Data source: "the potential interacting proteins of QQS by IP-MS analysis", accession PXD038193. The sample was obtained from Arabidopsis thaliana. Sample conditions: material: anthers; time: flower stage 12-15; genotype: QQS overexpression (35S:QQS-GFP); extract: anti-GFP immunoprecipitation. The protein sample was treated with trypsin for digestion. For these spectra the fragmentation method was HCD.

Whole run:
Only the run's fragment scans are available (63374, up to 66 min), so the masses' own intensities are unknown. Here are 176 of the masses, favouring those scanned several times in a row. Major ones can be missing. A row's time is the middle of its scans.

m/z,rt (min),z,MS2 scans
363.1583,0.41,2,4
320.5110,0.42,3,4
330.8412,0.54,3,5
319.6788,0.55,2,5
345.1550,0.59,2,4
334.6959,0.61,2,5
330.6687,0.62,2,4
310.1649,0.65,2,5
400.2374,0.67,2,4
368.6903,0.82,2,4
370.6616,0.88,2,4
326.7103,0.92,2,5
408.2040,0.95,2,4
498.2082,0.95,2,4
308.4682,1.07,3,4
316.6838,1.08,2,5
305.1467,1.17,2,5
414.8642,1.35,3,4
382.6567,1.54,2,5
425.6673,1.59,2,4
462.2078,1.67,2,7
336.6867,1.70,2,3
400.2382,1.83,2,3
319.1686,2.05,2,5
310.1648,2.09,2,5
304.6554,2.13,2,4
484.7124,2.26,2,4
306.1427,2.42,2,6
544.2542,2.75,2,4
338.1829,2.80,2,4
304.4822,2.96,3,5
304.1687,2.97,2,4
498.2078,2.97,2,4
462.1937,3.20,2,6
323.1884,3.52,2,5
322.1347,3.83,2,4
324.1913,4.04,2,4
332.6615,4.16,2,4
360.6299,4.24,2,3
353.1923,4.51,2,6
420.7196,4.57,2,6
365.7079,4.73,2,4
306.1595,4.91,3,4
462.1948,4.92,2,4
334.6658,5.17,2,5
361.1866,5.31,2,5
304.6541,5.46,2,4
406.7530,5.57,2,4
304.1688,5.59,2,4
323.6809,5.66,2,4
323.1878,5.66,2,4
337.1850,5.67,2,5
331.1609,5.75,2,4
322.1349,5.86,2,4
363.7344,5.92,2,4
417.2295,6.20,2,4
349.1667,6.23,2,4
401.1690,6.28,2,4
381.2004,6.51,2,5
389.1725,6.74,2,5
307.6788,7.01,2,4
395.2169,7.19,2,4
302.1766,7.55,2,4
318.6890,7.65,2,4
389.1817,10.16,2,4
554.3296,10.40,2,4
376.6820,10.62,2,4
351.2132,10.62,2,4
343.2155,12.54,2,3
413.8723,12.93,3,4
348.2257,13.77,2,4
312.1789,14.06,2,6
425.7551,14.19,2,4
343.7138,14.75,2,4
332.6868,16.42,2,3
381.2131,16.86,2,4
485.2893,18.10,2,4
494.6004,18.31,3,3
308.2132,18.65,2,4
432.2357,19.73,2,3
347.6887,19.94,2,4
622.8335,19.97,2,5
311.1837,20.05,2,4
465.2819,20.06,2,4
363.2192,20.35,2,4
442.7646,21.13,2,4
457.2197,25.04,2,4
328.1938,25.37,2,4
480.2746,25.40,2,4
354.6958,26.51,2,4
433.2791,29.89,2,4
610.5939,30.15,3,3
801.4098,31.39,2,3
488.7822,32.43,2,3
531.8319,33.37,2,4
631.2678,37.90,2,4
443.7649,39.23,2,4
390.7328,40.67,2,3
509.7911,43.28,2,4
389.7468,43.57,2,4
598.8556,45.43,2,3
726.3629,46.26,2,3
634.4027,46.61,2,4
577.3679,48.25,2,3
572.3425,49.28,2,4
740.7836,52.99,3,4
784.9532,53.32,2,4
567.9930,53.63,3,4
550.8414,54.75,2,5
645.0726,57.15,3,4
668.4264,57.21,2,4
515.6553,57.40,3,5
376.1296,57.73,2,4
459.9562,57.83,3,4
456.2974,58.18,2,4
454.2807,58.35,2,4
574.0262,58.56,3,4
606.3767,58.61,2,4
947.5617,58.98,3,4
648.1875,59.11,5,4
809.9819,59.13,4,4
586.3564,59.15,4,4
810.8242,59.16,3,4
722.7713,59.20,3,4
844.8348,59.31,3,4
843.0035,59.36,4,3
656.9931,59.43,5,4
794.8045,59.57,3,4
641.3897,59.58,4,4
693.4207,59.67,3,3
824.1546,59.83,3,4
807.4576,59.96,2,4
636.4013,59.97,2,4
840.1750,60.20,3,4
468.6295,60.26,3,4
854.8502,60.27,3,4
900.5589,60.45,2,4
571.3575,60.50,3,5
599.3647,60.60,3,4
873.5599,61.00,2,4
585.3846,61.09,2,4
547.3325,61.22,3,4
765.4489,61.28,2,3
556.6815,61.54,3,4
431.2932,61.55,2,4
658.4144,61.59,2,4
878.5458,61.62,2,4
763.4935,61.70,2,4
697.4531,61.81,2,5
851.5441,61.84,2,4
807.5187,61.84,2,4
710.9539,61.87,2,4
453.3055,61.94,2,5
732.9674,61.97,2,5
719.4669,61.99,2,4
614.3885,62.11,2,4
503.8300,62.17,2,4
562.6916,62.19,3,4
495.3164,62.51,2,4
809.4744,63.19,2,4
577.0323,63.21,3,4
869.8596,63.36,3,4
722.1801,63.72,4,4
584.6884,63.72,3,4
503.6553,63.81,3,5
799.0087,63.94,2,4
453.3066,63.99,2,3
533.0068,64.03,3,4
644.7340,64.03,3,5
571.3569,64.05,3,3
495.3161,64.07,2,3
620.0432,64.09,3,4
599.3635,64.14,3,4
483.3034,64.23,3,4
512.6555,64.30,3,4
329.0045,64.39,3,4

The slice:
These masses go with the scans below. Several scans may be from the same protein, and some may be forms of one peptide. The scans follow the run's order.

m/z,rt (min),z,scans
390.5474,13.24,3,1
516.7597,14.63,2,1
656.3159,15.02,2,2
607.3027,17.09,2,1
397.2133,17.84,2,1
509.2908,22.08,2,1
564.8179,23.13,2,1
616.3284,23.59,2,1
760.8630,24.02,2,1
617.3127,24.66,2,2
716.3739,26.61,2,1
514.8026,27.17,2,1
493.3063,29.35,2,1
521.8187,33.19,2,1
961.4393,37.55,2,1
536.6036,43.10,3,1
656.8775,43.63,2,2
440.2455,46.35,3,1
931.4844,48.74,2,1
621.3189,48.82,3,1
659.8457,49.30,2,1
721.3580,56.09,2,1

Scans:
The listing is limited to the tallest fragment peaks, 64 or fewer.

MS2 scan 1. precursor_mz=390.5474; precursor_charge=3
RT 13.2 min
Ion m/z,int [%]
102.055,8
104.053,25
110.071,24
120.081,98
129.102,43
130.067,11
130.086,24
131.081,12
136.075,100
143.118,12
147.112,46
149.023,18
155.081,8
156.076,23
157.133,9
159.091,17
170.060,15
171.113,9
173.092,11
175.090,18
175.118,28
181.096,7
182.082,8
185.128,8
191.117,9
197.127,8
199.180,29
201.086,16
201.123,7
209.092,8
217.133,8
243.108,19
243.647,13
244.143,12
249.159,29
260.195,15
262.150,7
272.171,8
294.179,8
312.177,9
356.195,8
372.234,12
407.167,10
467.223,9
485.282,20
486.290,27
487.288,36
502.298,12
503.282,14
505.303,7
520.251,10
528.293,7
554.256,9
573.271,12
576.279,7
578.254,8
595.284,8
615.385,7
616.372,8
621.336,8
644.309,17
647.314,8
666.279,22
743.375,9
Plausible peptides:
* LLAEVASSHSR: 0.90
Annotation:
* 102.055 = E immonium
* 110.071 = H immonium
* 175.118 = y1
* 199.180 = a2
* 262.150 = y2
* 573.271 = y5
* 644.309 = y6
* 743.375 = y7

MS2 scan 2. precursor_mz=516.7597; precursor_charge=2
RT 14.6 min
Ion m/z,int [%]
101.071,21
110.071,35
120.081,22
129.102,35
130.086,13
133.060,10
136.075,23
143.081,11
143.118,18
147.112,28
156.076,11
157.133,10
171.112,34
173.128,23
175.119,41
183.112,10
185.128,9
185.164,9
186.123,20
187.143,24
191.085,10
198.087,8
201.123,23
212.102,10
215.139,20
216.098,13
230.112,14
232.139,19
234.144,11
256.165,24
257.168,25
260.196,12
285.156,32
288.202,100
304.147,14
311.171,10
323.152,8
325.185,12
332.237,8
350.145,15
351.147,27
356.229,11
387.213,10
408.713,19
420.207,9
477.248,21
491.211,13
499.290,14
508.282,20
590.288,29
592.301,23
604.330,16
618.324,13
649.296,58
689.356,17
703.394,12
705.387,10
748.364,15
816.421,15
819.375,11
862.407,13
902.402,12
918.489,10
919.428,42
Plausible peptides:
* IGNVGDC(cam)GLK: 0.99
Annotation:
* 129.102 = y1-H2O
* 130.086 = y1-NH3
* 143.118 = a2
* 147.112 = y1
* 171.112 = b2
* 260.196 = y2
* 285.156 = b3
* 477.248 = y4
* 649.296 = y6
* 748.364 = y7
* 862.407 = y8
* 902.402 = y9-NH3
* 919.428 = y9

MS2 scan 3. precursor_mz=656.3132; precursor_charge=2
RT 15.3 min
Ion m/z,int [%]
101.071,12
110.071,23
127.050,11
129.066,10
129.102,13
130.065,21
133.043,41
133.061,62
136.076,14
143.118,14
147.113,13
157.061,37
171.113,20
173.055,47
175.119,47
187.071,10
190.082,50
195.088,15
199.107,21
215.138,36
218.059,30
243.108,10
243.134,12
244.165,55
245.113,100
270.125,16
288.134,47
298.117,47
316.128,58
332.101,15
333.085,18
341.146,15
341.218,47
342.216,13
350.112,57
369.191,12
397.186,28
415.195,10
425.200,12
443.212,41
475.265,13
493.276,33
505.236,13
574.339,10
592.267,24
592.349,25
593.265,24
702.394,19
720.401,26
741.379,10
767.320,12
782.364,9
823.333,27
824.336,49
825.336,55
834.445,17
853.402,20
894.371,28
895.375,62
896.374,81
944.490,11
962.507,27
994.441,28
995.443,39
Plausible peptides:
* EILHVQGGQC(cam)GN: 0.90
Annotation:
* 101.071 = Q immonium
* 110.071 = H immonium
* 133.043 = C(cam) immonium
* 133.061 = y1
* 173.055 = y2-NH3
* 190.082 = y2
* 215.138 = a2
* 243.108 = int QGG
* 243.134 = b2
* 332.101 = y3-H2O
* 333.085 = y3-NH3
* 350.112 = y3
* 475.265 = b4-H2O
* 493.276 = b4
* 574.339 = b5-H2O
* 592.349 = b5
* 702.394 = b6-H2O
* 720.401 = b6
* 834.445 = b8
* 944.490 = b9-H2O
* 962.507 = b9

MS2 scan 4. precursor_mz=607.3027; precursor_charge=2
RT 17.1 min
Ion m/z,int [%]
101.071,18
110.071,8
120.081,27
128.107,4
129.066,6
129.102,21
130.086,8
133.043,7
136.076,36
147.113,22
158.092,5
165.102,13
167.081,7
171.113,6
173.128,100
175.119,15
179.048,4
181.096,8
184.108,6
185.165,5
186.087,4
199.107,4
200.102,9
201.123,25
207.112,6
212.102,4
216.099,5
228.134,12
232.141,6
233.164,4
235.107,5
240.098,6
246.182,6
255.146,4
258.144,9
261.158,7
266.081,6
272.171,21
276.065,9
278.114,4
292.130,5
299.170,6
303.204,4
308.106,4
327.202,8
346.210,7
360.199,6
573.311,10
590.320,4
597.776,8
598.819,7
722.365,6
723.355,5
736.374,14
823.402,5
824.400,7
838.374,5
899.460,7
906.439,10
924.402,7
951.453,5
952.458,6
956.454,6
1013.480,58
Plausible peptides:
* TVGGYYNVQGR: 0.99
Annotation:
* 101.071 = Q immonium
* 136.076 = Y immonium
* 158.092 = y1-NH3
* 173.128 = a2
* 175.119 = y1
* 186.087 = int QG
* 201.123 = b2
* 228.134 = int VQ
* 232.141 = y2
* 258.144 = b3
* 278.114 = int YN
* 360.199 = y3
* 573.311 = y5
* 736.374 = y6
* 956.454 = y8
* 1013.480 = y9

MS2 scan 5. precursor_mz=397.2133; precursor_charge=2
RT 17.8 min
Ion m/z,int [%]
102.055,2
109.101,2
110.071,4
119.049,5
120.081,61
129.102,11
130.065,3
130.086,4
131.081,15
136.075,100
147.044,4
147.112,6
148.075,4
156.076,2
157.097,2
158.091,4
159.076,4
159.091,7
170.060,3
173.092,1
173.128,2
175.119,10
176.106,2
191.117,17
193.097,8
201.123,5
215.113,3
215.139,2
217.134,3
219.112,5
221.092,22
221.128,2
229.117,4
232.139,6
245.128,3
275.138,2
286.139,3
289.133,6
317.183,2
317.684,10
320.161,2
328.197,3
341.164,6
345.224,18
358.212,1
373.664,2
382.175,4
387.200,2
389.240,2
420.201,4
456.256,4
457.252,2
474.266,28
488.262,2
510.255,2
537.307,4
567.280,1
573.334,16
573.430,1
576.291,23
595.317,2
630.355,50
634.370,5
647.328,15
Plausible peptides:
* YGVELGR: 0.99
Annotation:
* 102.055 = E immonium
* 129.102 = int GV-CO
* 136.075 = Y immonium
* 157.097 = int GV
* 158.091 = y1-NH3
* 175.119 = y1
* 193.097 = a2
* 201.123 = int VE-CO
* 215.113 = y2-NH3
* 221.092 = b2
* 229.117 = int VE
* 232.139 = y2
* 286.139 = int GVE
* 320.161 = b3
* 328.197 = y3-NH3
* 345.224 = y3
* 456.256 = y4-H2O
* 474.266 = y4
* 573.334 = y5
* 630.355 = y6

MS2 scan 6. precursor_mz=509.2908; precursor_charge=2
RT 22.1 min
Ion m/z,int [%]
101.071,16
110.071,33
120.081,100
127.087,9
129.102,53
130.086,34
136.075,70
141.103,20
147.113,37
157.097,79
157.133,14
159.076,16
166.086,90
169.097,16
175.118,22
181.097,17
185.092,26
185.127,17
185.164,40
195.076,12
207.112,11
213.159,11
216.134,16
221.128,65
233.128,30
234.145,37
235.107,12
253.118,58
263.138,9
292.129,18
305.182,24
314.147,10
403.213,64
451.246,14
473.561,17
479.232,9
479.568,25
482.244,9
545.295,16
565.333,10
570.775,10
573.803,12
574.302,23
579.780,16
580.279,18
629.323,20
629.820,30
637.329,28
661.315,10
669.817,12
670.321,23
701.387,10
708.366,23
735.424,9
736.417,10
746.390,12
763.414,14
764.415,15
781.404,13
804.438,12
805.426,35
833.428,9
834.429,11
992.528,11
Plausible peptides:
* VIPAGASAFGK: 0.70
Annotation:
* 120.081 = F immonium
* 129.102 = y1-H2O
* 130.086 = y1-NH3
* 147.113 = y1
* 185.164 = a2
* 213.159 = b2
* 403.213 = y9(2+)
* 451.246 = y10-NH3(2+)
* 637.329 = y7
* 708.366 = y8
* 805.426 = y9

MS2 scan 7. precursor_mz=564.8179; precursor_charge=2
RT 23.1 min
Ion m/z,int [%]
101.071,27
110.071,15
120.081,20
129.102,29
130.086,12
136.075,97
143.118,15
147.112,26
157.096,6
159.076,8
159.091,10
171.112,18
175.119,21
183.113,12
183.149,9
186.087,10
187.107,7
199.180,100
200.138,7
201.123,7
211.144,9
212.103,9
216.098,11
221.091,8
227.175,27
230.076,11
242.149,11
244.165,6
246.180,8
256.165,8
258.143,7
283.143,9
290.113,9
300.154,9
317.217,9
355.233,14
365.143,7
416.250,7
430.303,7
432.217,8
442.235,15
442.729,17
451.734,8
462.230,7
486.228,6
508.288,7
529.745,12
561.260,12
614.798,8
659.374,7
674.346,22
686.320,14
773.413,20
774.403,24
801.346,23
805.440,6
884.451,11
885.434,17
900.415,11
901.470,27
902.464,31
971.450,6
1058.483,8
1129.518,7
Plausible peptides:
* LLQDNDLAVK: 0.99
Annotation:
* 101.071 = Q immonium
* 129.102 = y1-H2O
* 130.086 = y1-NH3
* 147.112 = y1
* 199.180 = a2
* 227.175 = b2
* 246.180 = y2
* 300.154 = int DLA
* 317.217 = y3
* 355.233 = b3
* 430.303 = y4
* 442.729 = y8-H2O(2+)
* 451.734 = y8(2+)
* 659.374 = y6
* 774.403 = y7
* 884.451 = y8-H2O
* 885.434 = y8-NH3
* 902.464 = y8
Likely co-fragmented peptide: GSYGVVASAVDSHTGER [z=3] - y1 175.119, b4 365.143, y4 462.230, y6 686.320, y7 801.346, y8 900.415, y9 971.450, y10 1058.483, y11 1129.518

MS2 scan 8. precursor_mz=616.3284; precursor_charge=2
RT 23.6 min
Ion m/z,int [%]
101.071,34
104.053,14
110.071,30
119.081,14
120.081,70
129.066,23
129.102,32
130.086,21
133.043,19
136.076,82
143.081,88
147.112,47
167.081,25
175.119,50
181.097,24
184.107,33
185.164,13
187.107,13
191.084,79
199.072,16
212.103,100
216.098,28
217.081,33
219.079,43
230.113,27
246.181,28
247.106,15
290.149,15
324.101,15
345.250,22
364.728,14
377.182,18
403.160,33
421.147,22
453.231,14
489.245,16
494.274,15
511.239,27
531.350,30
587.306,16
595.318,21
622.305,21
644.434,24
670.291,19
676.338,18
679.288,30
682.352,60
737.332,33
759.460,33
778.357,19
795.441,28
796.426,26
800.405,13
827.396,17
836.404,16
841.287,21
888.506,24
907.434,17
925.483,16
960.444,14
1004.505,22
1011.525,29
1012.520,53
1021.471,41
Plausible peptides:
* GATNEDISVVVK: 0.99
Annotation:
* 101.071 = a2
* 129.066 = b2
* 129.102 = y1-H2O
* 130.086 = y1-NH3
* 147.112 = y1
* 212.103 = b3-H2O
* 230.113 = b3
* 246.181 = y2
* 345.250 = y3
* 531.350 = y5
* 644.434 = y6
* 759.460 = y7
* 888.506 = y8
Likely co-fragmented peptide: C(cam)ENHNADVAVDFYHR [z=3] - y1 175.119, y4 622.305, y5 737.332, y6 836.404, b7 841.287

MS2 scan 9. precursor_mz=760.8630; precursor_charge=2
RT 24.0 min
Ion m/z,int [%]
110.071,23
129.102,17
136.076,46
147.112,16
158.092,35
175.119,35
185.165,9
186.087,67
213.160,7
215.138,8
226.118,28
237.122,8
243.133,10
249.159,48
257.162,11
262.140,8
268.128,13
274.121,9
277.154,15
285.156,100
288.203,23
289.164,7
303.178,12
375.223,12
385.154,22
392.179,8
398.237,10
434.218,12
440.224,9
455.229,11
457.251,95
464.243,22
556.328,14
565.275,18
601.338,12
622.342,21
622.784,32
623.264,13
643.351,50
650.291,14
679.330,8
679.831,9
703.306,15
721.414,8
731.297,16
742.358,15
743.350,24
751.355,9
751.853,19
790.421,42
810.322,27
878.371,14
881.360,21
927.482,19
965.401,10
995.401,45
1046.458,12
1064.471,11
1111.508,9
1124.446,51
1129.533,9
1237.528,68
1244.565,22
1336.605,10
Plausible peptides:
* YIDSDHFSVPQGR: 0.99
Annotation:
* 110.071 = H immonium
* 136.076 = Y immonium
* 158.092 = y1-NH3
* 175.119 = y1
* 186.087 = int QG
* 226.118 = int PQ
* 249.159 = a2
* 277.154 = b2
* 392.179 = b3
* 440.224 = y4-NH3
* 457.251 = y4
* 464.243 = y8(2+)
* 556.328 = y5
* 565.275 = y10(2+)
* 622.784 = y11(2+)
* 643.351 = y6
* 679.330 = y12(2+)
* 679.831 = y12(2+) isotope
* 703.306 = a6
* 731.297 = b6
* 751.853 = p-H2O(2+)
* 790.421 = y7
* 878.371 = b7
* 927.482 = y8
* 965.401 = b8
* 1046.458 = b9-H2O
* 1064.471 = b9
* 1129.533 = y10
* 1244.565 = y11

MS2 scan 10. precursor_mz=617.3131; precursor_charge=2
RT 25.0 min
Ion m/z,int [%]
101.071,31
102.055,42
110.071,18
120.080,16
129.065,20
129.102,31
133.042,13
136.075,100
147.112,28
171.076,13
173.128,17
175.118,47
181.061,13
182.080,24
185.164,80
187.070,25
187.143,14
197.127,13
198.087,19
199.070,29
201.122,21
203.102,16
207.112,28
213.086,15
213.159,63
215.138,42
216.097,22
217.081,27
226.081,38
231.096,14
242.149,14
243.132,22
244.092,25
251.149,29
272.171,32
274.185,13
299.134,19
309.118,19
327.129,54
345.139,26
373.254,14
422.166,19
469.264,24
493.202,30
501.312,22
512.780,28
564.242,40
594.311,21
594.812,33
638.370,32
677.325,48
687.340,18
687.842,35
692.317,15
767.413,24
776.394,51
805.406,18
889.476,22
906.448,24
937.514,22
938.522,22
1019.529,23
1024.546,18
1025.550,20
Plausible peptides:
* GASEIVLAAC(cam)DK: 0.99
Annotation:
* 101.071 = a2
* 102.055 = E immonium
* 129.065 = b2
* 129.102 = y1-H2O
* 133.042 = C(cam) immonium
* 147.112 = y1
* 198.087 = b3-H2O
* 216.097 = b3
* 327.129 = b4-H2O
* 345.139 = b4
* 422.166 = y3
* 493.202 = y4
* 564.242 = y5
* 677.325 = y6
* 776.394 = y7
* 889.476 = y8
Likely co-fragmented peptide: ENTEGEYSGLEHQVVR [z=3] - y1 175.118, b2 244.092, y2 274.185, y3 373.254, y4 501.312, y5 638.370, y6 767.413, y8 937.514, y9 1024.546

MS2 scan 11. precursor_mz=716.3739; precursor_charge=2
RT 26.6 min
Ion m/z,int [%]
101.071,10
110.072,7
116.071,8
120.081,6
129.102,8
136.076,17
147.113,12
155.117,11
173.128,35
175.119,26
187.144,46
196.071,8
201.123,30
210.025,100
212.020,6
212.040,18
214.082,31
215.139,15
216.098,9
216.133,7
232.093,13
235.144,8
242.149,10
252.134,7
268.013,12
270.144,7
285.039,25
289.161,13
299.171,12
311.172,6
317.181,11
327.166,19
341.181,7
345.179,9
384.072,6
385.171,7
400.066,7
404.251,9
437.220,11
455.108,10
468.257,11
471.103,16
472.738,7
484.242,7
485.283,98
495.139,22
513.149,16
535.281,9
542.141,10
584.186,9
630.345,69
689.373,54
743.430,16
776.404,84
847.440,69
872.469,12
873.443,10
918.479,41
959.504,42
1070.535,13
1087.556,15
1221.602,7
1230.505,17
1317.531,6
Plausible peptides:
* GSSLQSEIPESAVK: 0.99
Annotation:
* 101.071 = Q immonium
* 129.102 = y1-H2O
* 147.113 = y1
* 214.082 = b3-H2O
* 232.093 = b3
* 317.181 = a4
* 327.166 = b4-H2O
* 345.179 = b4
* 385.171 = int PESA
* 404.251 = y4
* 484.242 = int PESAV
* 535.281 = y10-H2O(2+)
* 630.345 = y6
* 743.430 = y7
* 872.469 = y8
* 959.504 = y9
* 1070.535 = y10-NH3
* 1087.556 = y10

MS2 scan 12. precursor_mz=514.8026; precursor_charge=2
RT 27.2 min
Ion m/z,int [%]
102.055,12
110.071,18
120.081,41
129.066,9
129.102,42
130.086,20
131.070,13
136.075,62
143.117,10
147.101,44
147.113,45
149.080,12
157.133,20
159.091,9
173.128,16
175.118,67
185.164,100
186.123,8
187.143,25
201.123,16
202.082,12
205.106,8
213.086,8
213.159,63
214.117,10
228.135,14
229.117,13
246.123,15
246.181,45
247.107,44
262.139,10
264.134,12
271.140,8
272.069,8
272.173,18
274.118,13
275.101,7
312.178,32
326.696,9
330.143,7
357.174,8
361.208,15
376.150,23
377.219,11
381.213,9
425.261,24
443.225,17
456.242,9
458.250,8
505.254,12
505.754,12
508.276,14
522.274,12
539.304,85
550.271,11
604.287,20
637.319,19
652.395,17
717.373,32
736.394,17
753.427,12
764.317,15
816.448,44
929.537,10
Plausible peptides:
* VLVLNEVDK: 0.99
Annotation:
* 102.055 = E immonium
* 129.102 = y1-H2O
* 130.086 = y1-NH3
* 147.113 = y1
* 185.164 = a2
* 213.159 = b2
* 262.139 = y2
* 357.174 = int LNE
* 361.208 = y3
* 456.242 = int VLNE
* 604.287 = y5
* 717.373 = y6
* 816.448 = y7
* 929.537 = y8

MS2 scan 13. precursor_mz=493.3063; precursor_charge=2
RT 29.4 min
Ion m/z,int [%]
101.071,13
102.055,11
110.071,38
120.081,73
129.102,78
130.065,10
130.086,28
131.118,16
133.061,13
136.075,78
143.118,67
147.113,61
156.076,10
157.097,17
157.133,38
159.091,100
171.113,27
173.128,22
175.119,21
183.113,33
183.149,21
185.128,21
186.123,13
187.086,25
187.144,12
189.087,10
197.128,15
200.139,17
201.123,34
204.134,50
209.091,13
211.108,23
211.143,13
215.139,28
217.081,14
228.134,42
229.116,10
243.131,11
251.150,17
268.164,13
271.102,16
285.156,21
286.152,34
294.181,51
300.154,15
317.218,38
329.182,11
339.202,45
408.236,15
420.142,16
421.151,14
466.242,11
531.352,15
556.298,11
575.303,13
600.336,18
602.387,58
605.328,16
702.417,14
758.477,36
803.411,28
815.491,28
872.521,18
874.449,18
Plausible peptides:
* LNGVATIIGK: 0.99
Annotation:
* 129.102 = y1-H2O
* 130.086 = y1-NH3
* 147.113 = y1
* 186.123 = y2-H2O
* 200.139 = a2
* 204.134 = y2
* 211.108 = b2-NH3
* 228.134 = b2
* 285.156 = b3
* 317.218 = y3
* 329.182 = int GVAT
* 531.352 = y5
* 602.387 = y6
* 758.477 = y8
* 872.521 = y9
Likely co-fragmented peptide: LADLLDEAK [z=2] - b2 185.128, b3 300.154, y5 575.303, y7 803.411, y8 874.449

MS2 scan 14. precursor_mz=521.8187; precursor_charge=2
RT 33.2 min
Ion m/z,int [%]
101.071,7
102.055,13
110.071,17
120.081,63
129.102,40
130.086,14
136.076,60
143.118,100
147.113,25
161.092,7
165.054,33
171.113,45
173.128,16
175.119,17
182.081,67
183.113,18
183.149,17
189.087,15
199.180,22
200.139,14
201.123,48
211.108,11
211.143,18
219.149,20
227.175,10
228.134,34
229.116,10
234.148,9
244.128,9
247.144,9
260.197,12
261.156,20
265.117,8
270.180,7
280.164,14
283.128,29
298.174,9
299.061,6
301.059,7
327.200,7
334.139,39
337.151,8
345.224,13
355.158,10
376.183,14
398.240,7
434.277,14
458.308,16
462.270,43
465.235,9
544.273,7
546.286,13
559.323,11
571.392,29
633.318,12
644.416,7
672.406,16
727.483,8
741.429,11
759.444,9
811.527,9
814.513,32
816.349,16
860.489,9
Plausible peptides:
* EVSGVILAVR: 0.99
Annotation:
* 102.055 = a1
* 175.119 = y1
* 201.123 = a2
* 211.108 = b2-H2O
* 229.116 = b2
* 345.224 = y3
* 355.158 = b4-H2O
* 458.308 = y4
* 571.392 = y5
* 727.483 = y7
* 814.513 = y8

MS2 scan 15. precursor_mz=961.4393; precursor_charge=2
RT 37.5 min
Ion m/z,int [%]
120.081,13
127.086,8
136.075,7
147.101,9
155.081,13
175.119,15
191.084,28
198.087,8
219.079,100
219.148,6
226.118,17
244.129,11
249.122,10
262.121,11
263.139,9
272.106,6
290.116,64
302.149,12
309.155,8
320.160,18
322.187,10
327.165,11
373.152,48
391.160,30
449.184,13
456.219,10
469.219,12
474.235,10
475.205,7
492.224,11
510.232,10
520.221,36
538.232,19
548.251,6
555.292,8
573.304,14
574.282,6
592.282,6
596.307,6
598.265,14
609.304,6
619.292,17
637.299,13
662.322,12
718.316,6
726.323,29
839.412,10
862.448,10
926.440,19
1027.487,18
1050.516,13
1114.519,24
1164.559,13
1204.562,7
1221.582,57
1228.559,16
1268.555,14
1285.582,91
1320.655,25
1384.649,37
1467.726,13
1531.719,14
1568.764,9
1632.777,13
Plausible peptides:
* MASTFVGNSTSIQEM(ox)FR: 0.98
Annotation:
* 120.081 = F immonium
* 175.119 = y1
* 249.122 = int TF
* 262.121 = a3
* 272.106 = b3-H2O
* 290.116 = b3
* 322.187 = y2
* 373.152 = b4-H2O
* 391.160 = b4
* 469.219 = y3
* 520.221 = b5-H2O
* 538.232 = b5
* 598.265 = y4
* 609.304 = a6
* 619.292 = b6-H2O
* 637.299 = b6
* 662.322 = y5-CH4SO
* 726.323 = y5
* 839.412 = y6
* 926.440 = y7
* 1027.487 = y8
* 1050.516 = y9-CH4SO
* 1114.519 = y9
* 1164.559 = y10-CH4SO
* 1221.582 = y11-CH4SO
* 1228.559 = y10
* 1268.555 = y11-NH3
* 1285.582 = y11
* 1320.655 = y12-CH4SO
* 1384.649 = y12
* 1467.726 = y13-CH4SO
* 1531.719 = y13
* 1568.764 = y14-CH4SO
* 1632.777 = y14

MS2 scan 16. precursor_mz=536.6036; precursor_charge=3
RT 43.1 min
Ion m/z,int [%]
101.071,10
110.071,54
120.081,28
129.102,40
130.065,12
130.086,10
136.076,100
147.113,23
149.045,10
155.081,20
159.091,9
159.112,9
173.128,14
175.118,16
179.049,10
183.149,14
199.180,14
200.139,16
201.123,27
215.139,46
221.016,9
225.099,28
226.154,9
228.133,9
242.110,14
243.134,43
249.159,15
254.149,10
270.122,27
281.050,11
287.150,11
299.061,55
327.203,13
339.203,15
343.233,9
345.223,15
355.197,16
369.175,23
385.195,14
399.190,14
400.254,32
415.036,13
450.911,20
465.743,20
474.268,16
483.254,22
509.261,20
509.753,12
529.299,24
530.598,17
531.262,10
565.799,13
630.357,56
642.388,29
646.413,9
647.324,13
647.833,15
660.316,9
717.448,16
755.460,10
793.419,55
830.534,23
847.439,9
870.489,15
Against scan 5, this peptide measures about 814.38 Da heavier. Shared peaks include that scan's y1, y3, y4 and y6.
Plausible peptides:
* QWYLSHYGVELGR: 0.99
Annotation:
* 101.071 = a1
* 110.071 = H immonium
* 136.076 = Y immonium
* 159.091 = W immonium
* 175.118 = y1
* 287.150 = a2
* 345.223 = y3
* 399.190 = b6-H2O(2+)
* 465.743 = y8(2+)
* 474.268 = y4
* 509.261 = y9(2+)
* 530.598 = p-H2O(3+)
* 565.799 = y10(2+)
* 630.357 = y6
* 647.324 = y11(2+)
* 660.316 = b5-H2O
* 793.419 = y7

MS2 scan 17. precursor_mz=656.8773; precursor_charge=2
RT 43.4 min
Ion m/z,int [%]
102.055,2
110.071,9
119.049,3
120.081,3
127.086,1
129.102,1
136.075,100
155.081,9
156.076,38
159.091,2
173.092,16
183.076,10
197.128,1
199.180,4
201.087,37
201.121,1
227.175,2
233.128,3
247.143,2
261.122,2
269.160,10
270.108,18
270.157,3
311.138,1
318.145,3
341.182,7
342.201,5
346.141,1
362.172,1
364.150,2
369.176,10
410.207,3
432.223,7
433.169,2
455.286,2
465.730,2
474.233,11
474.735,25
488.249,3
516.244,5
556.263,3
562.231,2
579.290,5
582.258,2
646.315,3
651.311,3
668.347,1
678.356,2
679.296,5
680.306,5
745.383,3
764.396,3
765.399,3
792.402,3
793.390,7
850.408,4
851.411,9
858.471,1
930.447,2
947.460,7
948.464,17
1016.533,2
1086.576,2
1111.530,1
Plausible peptides:
* ILDLIVGNVNDK: 0.90
Annotation:
* 129.102 = y1-H2O
* 199.180 = a2
* 227.175 = b2
* 342.201 = b3
* 455.286 = b4
* 646.315 = y6
* 745.383 = y7
* 858.471 = y8
* 1086.576 = y10

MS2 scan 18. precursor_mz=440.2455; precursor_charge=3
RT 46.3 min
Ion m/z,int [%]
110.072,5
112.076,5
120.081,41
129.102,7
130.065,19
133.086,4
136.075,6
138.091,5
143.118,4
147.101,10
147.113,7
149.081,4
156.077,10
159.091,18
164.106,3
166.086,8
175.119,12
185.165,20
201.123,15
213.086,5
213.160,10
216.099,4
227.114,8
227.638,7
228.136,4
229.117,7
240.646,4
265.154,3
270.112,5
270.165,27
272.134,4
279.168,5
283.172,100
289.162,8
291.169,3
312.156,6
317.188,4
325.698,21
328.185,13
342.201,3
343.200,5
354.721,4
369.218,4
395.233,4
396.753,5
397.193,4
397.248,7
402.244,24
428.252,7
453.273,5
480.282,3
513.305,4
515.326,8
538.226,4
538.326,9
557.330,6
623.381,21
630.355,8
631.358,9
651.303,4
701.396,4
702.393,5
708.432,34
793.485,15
Plausible peptides:
* VIDLFSSPDVVK: 0.90
Annotation:
* 120.081 = F immonium
* 129.102 = y1-H2O
* 147.113 = y1
* 185.165 = a2
* 213.160 = b2
* 270.165 = y5-H2O(2+)
* 279.168 = y5(2+)
* 328.185 = b3
* 557.330 = y5
Likely co-fragmented peptide: VINTWADIINR [z=3] - y1 175.119, y2 289.162, y3 402.244, b4 428.252, y4 515.326, y5 630.355, y6 701.396

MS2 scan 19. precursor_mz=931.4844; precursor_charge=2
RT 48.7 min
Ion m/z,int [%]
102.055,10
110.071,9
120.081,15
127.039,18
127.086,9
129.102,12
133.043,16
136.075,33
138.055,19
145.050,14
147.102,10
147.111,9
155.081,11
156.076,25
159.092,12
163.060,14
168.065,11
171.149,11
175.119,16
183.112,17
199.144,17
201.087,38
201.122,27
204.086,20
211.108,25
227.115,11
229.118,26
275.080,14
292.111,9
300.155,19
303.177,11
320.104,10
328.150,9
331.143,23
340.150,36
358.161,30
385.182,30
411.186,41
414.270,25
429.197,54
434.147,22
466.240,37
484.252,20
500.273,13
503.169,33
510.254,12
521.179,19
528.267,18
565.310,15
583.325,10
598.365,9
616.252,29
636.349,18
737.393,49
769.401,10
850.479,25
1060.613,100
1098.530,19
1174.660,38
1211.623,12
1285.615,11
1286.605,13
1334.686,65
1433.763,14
Plausible peptides:
* EVEAVC(cam)NPIITAVYQR: 0.90
Annotation:
* 102.055 = a1
* 133.043 = C(cam) immonium
* 136.075 = Y immonium
* 175.119 = y1
* 201.087 = int EA
* 201.122 = a2
* 211.108 = b2-H2O
* 229.118 = b2
* 275.080 = int C(cam)N
* 300.155 = int VEA
* 303.177 = y2
* 331.143 = int AVC(cam)
* 340.150 = b3-H2O
* 358.161 = b3
* 411.186 = b4-H2O
* 429.197 = b4
* 466.240 = y3
* 500.273 = a5
* 510.254 = b5-H2O
* 528.267 = b5
* 565.310 = y4
* 636.349 = y5
* 737.393 = y6
* 850.479 = y7
* 1060.613 = y9
* 1174.660 = y10
* 1334.686 = y11
* 1433.763 = y12

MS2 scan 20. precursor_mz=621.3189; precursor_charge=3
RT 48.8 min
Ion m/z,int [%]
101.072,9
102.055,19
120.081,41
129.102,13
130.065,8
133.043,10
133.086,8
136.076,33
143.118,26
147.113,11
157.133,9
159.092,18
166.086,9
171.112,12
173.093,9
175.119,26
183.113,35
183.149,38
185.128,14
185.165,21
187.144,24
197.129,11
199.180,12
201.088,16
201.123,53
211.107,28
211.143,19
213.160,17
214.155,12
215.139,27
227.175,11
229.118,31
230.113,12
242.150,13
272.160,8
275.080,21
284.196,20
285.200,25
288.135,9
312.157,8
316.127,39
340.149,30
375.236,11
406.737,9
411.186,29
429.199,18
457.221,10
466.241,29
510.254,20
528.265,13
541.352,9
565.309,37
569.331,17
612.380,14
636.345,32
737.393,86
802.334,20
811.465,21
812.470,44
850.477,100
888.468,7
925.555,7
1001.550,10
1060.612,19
Same neutral mass as scan 19, at another charge and at about the same time. Recurring here: scan 19's b5, y1, y3, y4, y5, y6, y7 and y9.
Plausible peptides:
* EVEAVC(cam)NPIITAVYQR: 0.99
Annotation:
* 101.072 = Q immonium
* 102.055 = a1
* 133.043 = C(cam) immonium
* 136.076 = Y immonium
* 143.118 = int AV-CO
* 171.112 = int AV
* 173.093 = int TA
* 175.119 = y1
* 183.149 = int PI-CO
* 187.144 = int IT-CO
* 197.129 = int IT-H2O
* 199.180 = int II-CO
* 201.088 = int EA
* 201.123 = a2
* 211.107 = b2-H2O
* 211.143 = int PI
* 215.139 = int IT
* 227.175 = int II
* 229.118 = b2
* 272.160 = int TAV
* 275.080 = int C(cam)N
* 340.149 = b3-H2O
* 411.186 = b4-H2O
* 429.199 = b4
* 466.241 = y3
* 510.254 = b5-H2O
* 528.265 = b5
* 565.309 = y4
* 636.345 = y5
* 737.393 = y6
* 802.334 = b7
* 850.477 = y7
* 1060.612 = y9

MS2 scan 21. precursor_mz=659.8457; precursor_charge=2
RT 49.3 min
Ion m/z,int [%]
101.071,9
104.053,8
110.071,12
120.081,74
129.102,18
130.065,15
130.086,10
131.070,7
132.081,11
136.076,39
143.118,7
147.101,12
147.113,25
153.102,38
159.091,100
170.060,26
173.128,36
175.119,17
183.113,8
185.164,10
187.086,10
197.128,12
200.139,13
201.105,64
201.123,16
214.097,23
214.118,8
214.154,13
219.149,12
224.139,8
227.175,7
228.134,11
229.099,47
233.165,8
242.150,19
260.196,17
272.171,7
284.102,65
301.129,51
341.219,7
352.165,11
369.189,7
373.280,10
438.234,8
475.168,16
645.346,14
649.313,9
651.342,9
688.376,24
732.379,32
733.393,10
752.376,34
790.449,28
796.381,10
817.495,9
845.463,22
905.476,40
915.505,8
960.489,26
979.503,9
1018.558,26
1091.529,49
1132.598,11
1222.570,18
Plausible peptides:
* WNIDGSC(cam)LLLK: 0.99
Annotation:
* 129.102 = y1-H2O
* 130.086 = y1-NH3
* 147.113 = y1
* 159.091 = W immonium
* 260.196 = y2
* 284.102 = b2-NH3
* 301.129 = b2
* 373.280 = y3
* 790.449 = y7
* 905.476 = y8
* 1018.558 = y9
* 1132.598 = y10

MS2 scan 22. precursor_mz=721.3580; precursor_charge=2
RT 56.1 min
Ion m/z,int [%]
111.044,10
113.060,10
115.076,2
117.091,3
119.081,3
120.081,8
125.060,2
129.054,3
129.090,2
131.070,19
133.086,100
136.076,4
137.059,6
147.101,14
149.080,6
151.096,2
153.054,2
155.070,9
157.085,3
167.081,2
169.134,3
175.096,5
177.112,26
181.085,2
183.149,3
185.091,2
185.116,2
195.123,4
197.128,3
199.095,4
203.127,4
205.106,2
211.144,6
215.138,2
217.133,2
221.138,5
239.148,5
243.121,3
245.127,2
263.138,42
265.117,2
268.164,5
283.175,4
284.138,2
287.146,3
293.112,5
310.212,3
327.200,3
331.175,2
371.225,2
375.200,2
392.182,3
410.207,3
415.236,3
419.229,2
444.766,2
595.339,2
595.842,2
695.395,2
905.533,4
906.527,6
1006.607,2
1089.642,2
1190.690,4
Plausible peptides:
* YEVMELPVAFPF: 0.35
Annotation:
* 120.081 = F immonium
* 136.076 = Y immonium
* 245.127 = y2-H2O
* 263.138 = y2
* 265.117 = a2
* 293.112 = b2
* 392.182 = b3
* 410.207 = y3

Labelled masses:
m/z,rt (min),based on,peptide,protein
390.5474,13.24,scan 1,LLAEVASSHSR,At2g30170
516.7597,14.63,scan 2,IGNVGDC(cam)GLK,At2g30170
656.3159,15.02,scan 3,EILHVQGGQC(cam)GN,TUBB1
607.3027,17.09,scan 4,TVGGYYNVQGR,AAE18
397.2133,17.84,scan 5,YGVELGR,RPS8A
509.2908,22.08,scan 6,VIPAGASAFGK (uncertain),"RPS11C, if the peptide is right"
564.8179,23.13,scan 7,LLQDNDLAVK,Importin N-terminal domain-containing protein (A0A178VK82)
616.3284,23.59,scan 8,GATNEDISVVVK,TAF14B
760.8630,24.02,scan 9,YIDSDHFSVPQGR,BDX
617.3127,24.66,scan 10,GASEIVLAAC(cam)DK,ACA2 (or a close relative)
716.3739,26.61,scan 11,GSSLQSEIPESAVK,ACA2
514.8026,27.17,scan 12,VLVLNEVDK,RFC3
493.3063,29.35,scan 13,LNGVATIIGK,ACA2 (or a close relative)
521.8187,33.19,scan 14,EVSGVILAVR,Leucine carboxyl methyltransferase (Q9FMY9)
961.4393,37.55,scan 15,MASTFVGNSTSIQEM(ox)FR,TUBB1
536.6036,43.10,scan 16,QWYLSHYGVELGR,RPS8A
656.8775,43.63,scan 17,ILDLIVGNVNDK,Importin N-terminal domain-containing protein (A0A178VK82)
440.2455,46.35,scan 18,VIDLFSSPDVVK,RPS20A (or a close relative)
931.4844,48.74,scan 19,EVEAVC(cam)NPIITAVYQR,BIP2 (or a close relative)
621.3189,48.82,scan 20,EVEAVC(cam)NPIITAVYQR,BIP2 (or a close relative)
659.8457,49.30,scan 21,WNIDGSC(cam)LLLK,hypothetical protein (A0A7G2FB24)
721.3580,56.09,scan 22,YEVMELPVAFPF (only a guess),"hypothetical protein (A0A7G2FB24), if the peptide is right"

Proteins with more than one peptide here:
- Scans 1 and 2: 2 peptides of Probable protein phosphatase 2C 26 (At2g30170, O64730). These scans cover residues 150-159 and 240-250 of its 298 residues.
- Scans 3 and 15: 2 peptides of Tubulin beta-1 chain (TUBB1, P12411). These scans cover residues 3-14 and 364-380 of its 447 residues.
- Scans 5 and 16: 2 peptides of Small ribosomal subunit protein eS8z (RPS8A, Q93VG5). These scans cover residues 112-124 of its 222 residues.
- Scans 7 and 17: 2 peptides of Importin N-terminal domain-containing protein (AXX17_At3g08550, A0A178VK82). These scans cover residues 557-566 and 765-776 of its 1010 residues.
- Scans 10, 11 and 13: 3 peptides of Calcium-transporting ATPase 2, plasma membrane-type (ACA2, O81108). These scans cover residues 348-357, 482-495 and 579-590 of its 1014 residues. 2 of the peptides could also come from a close relative.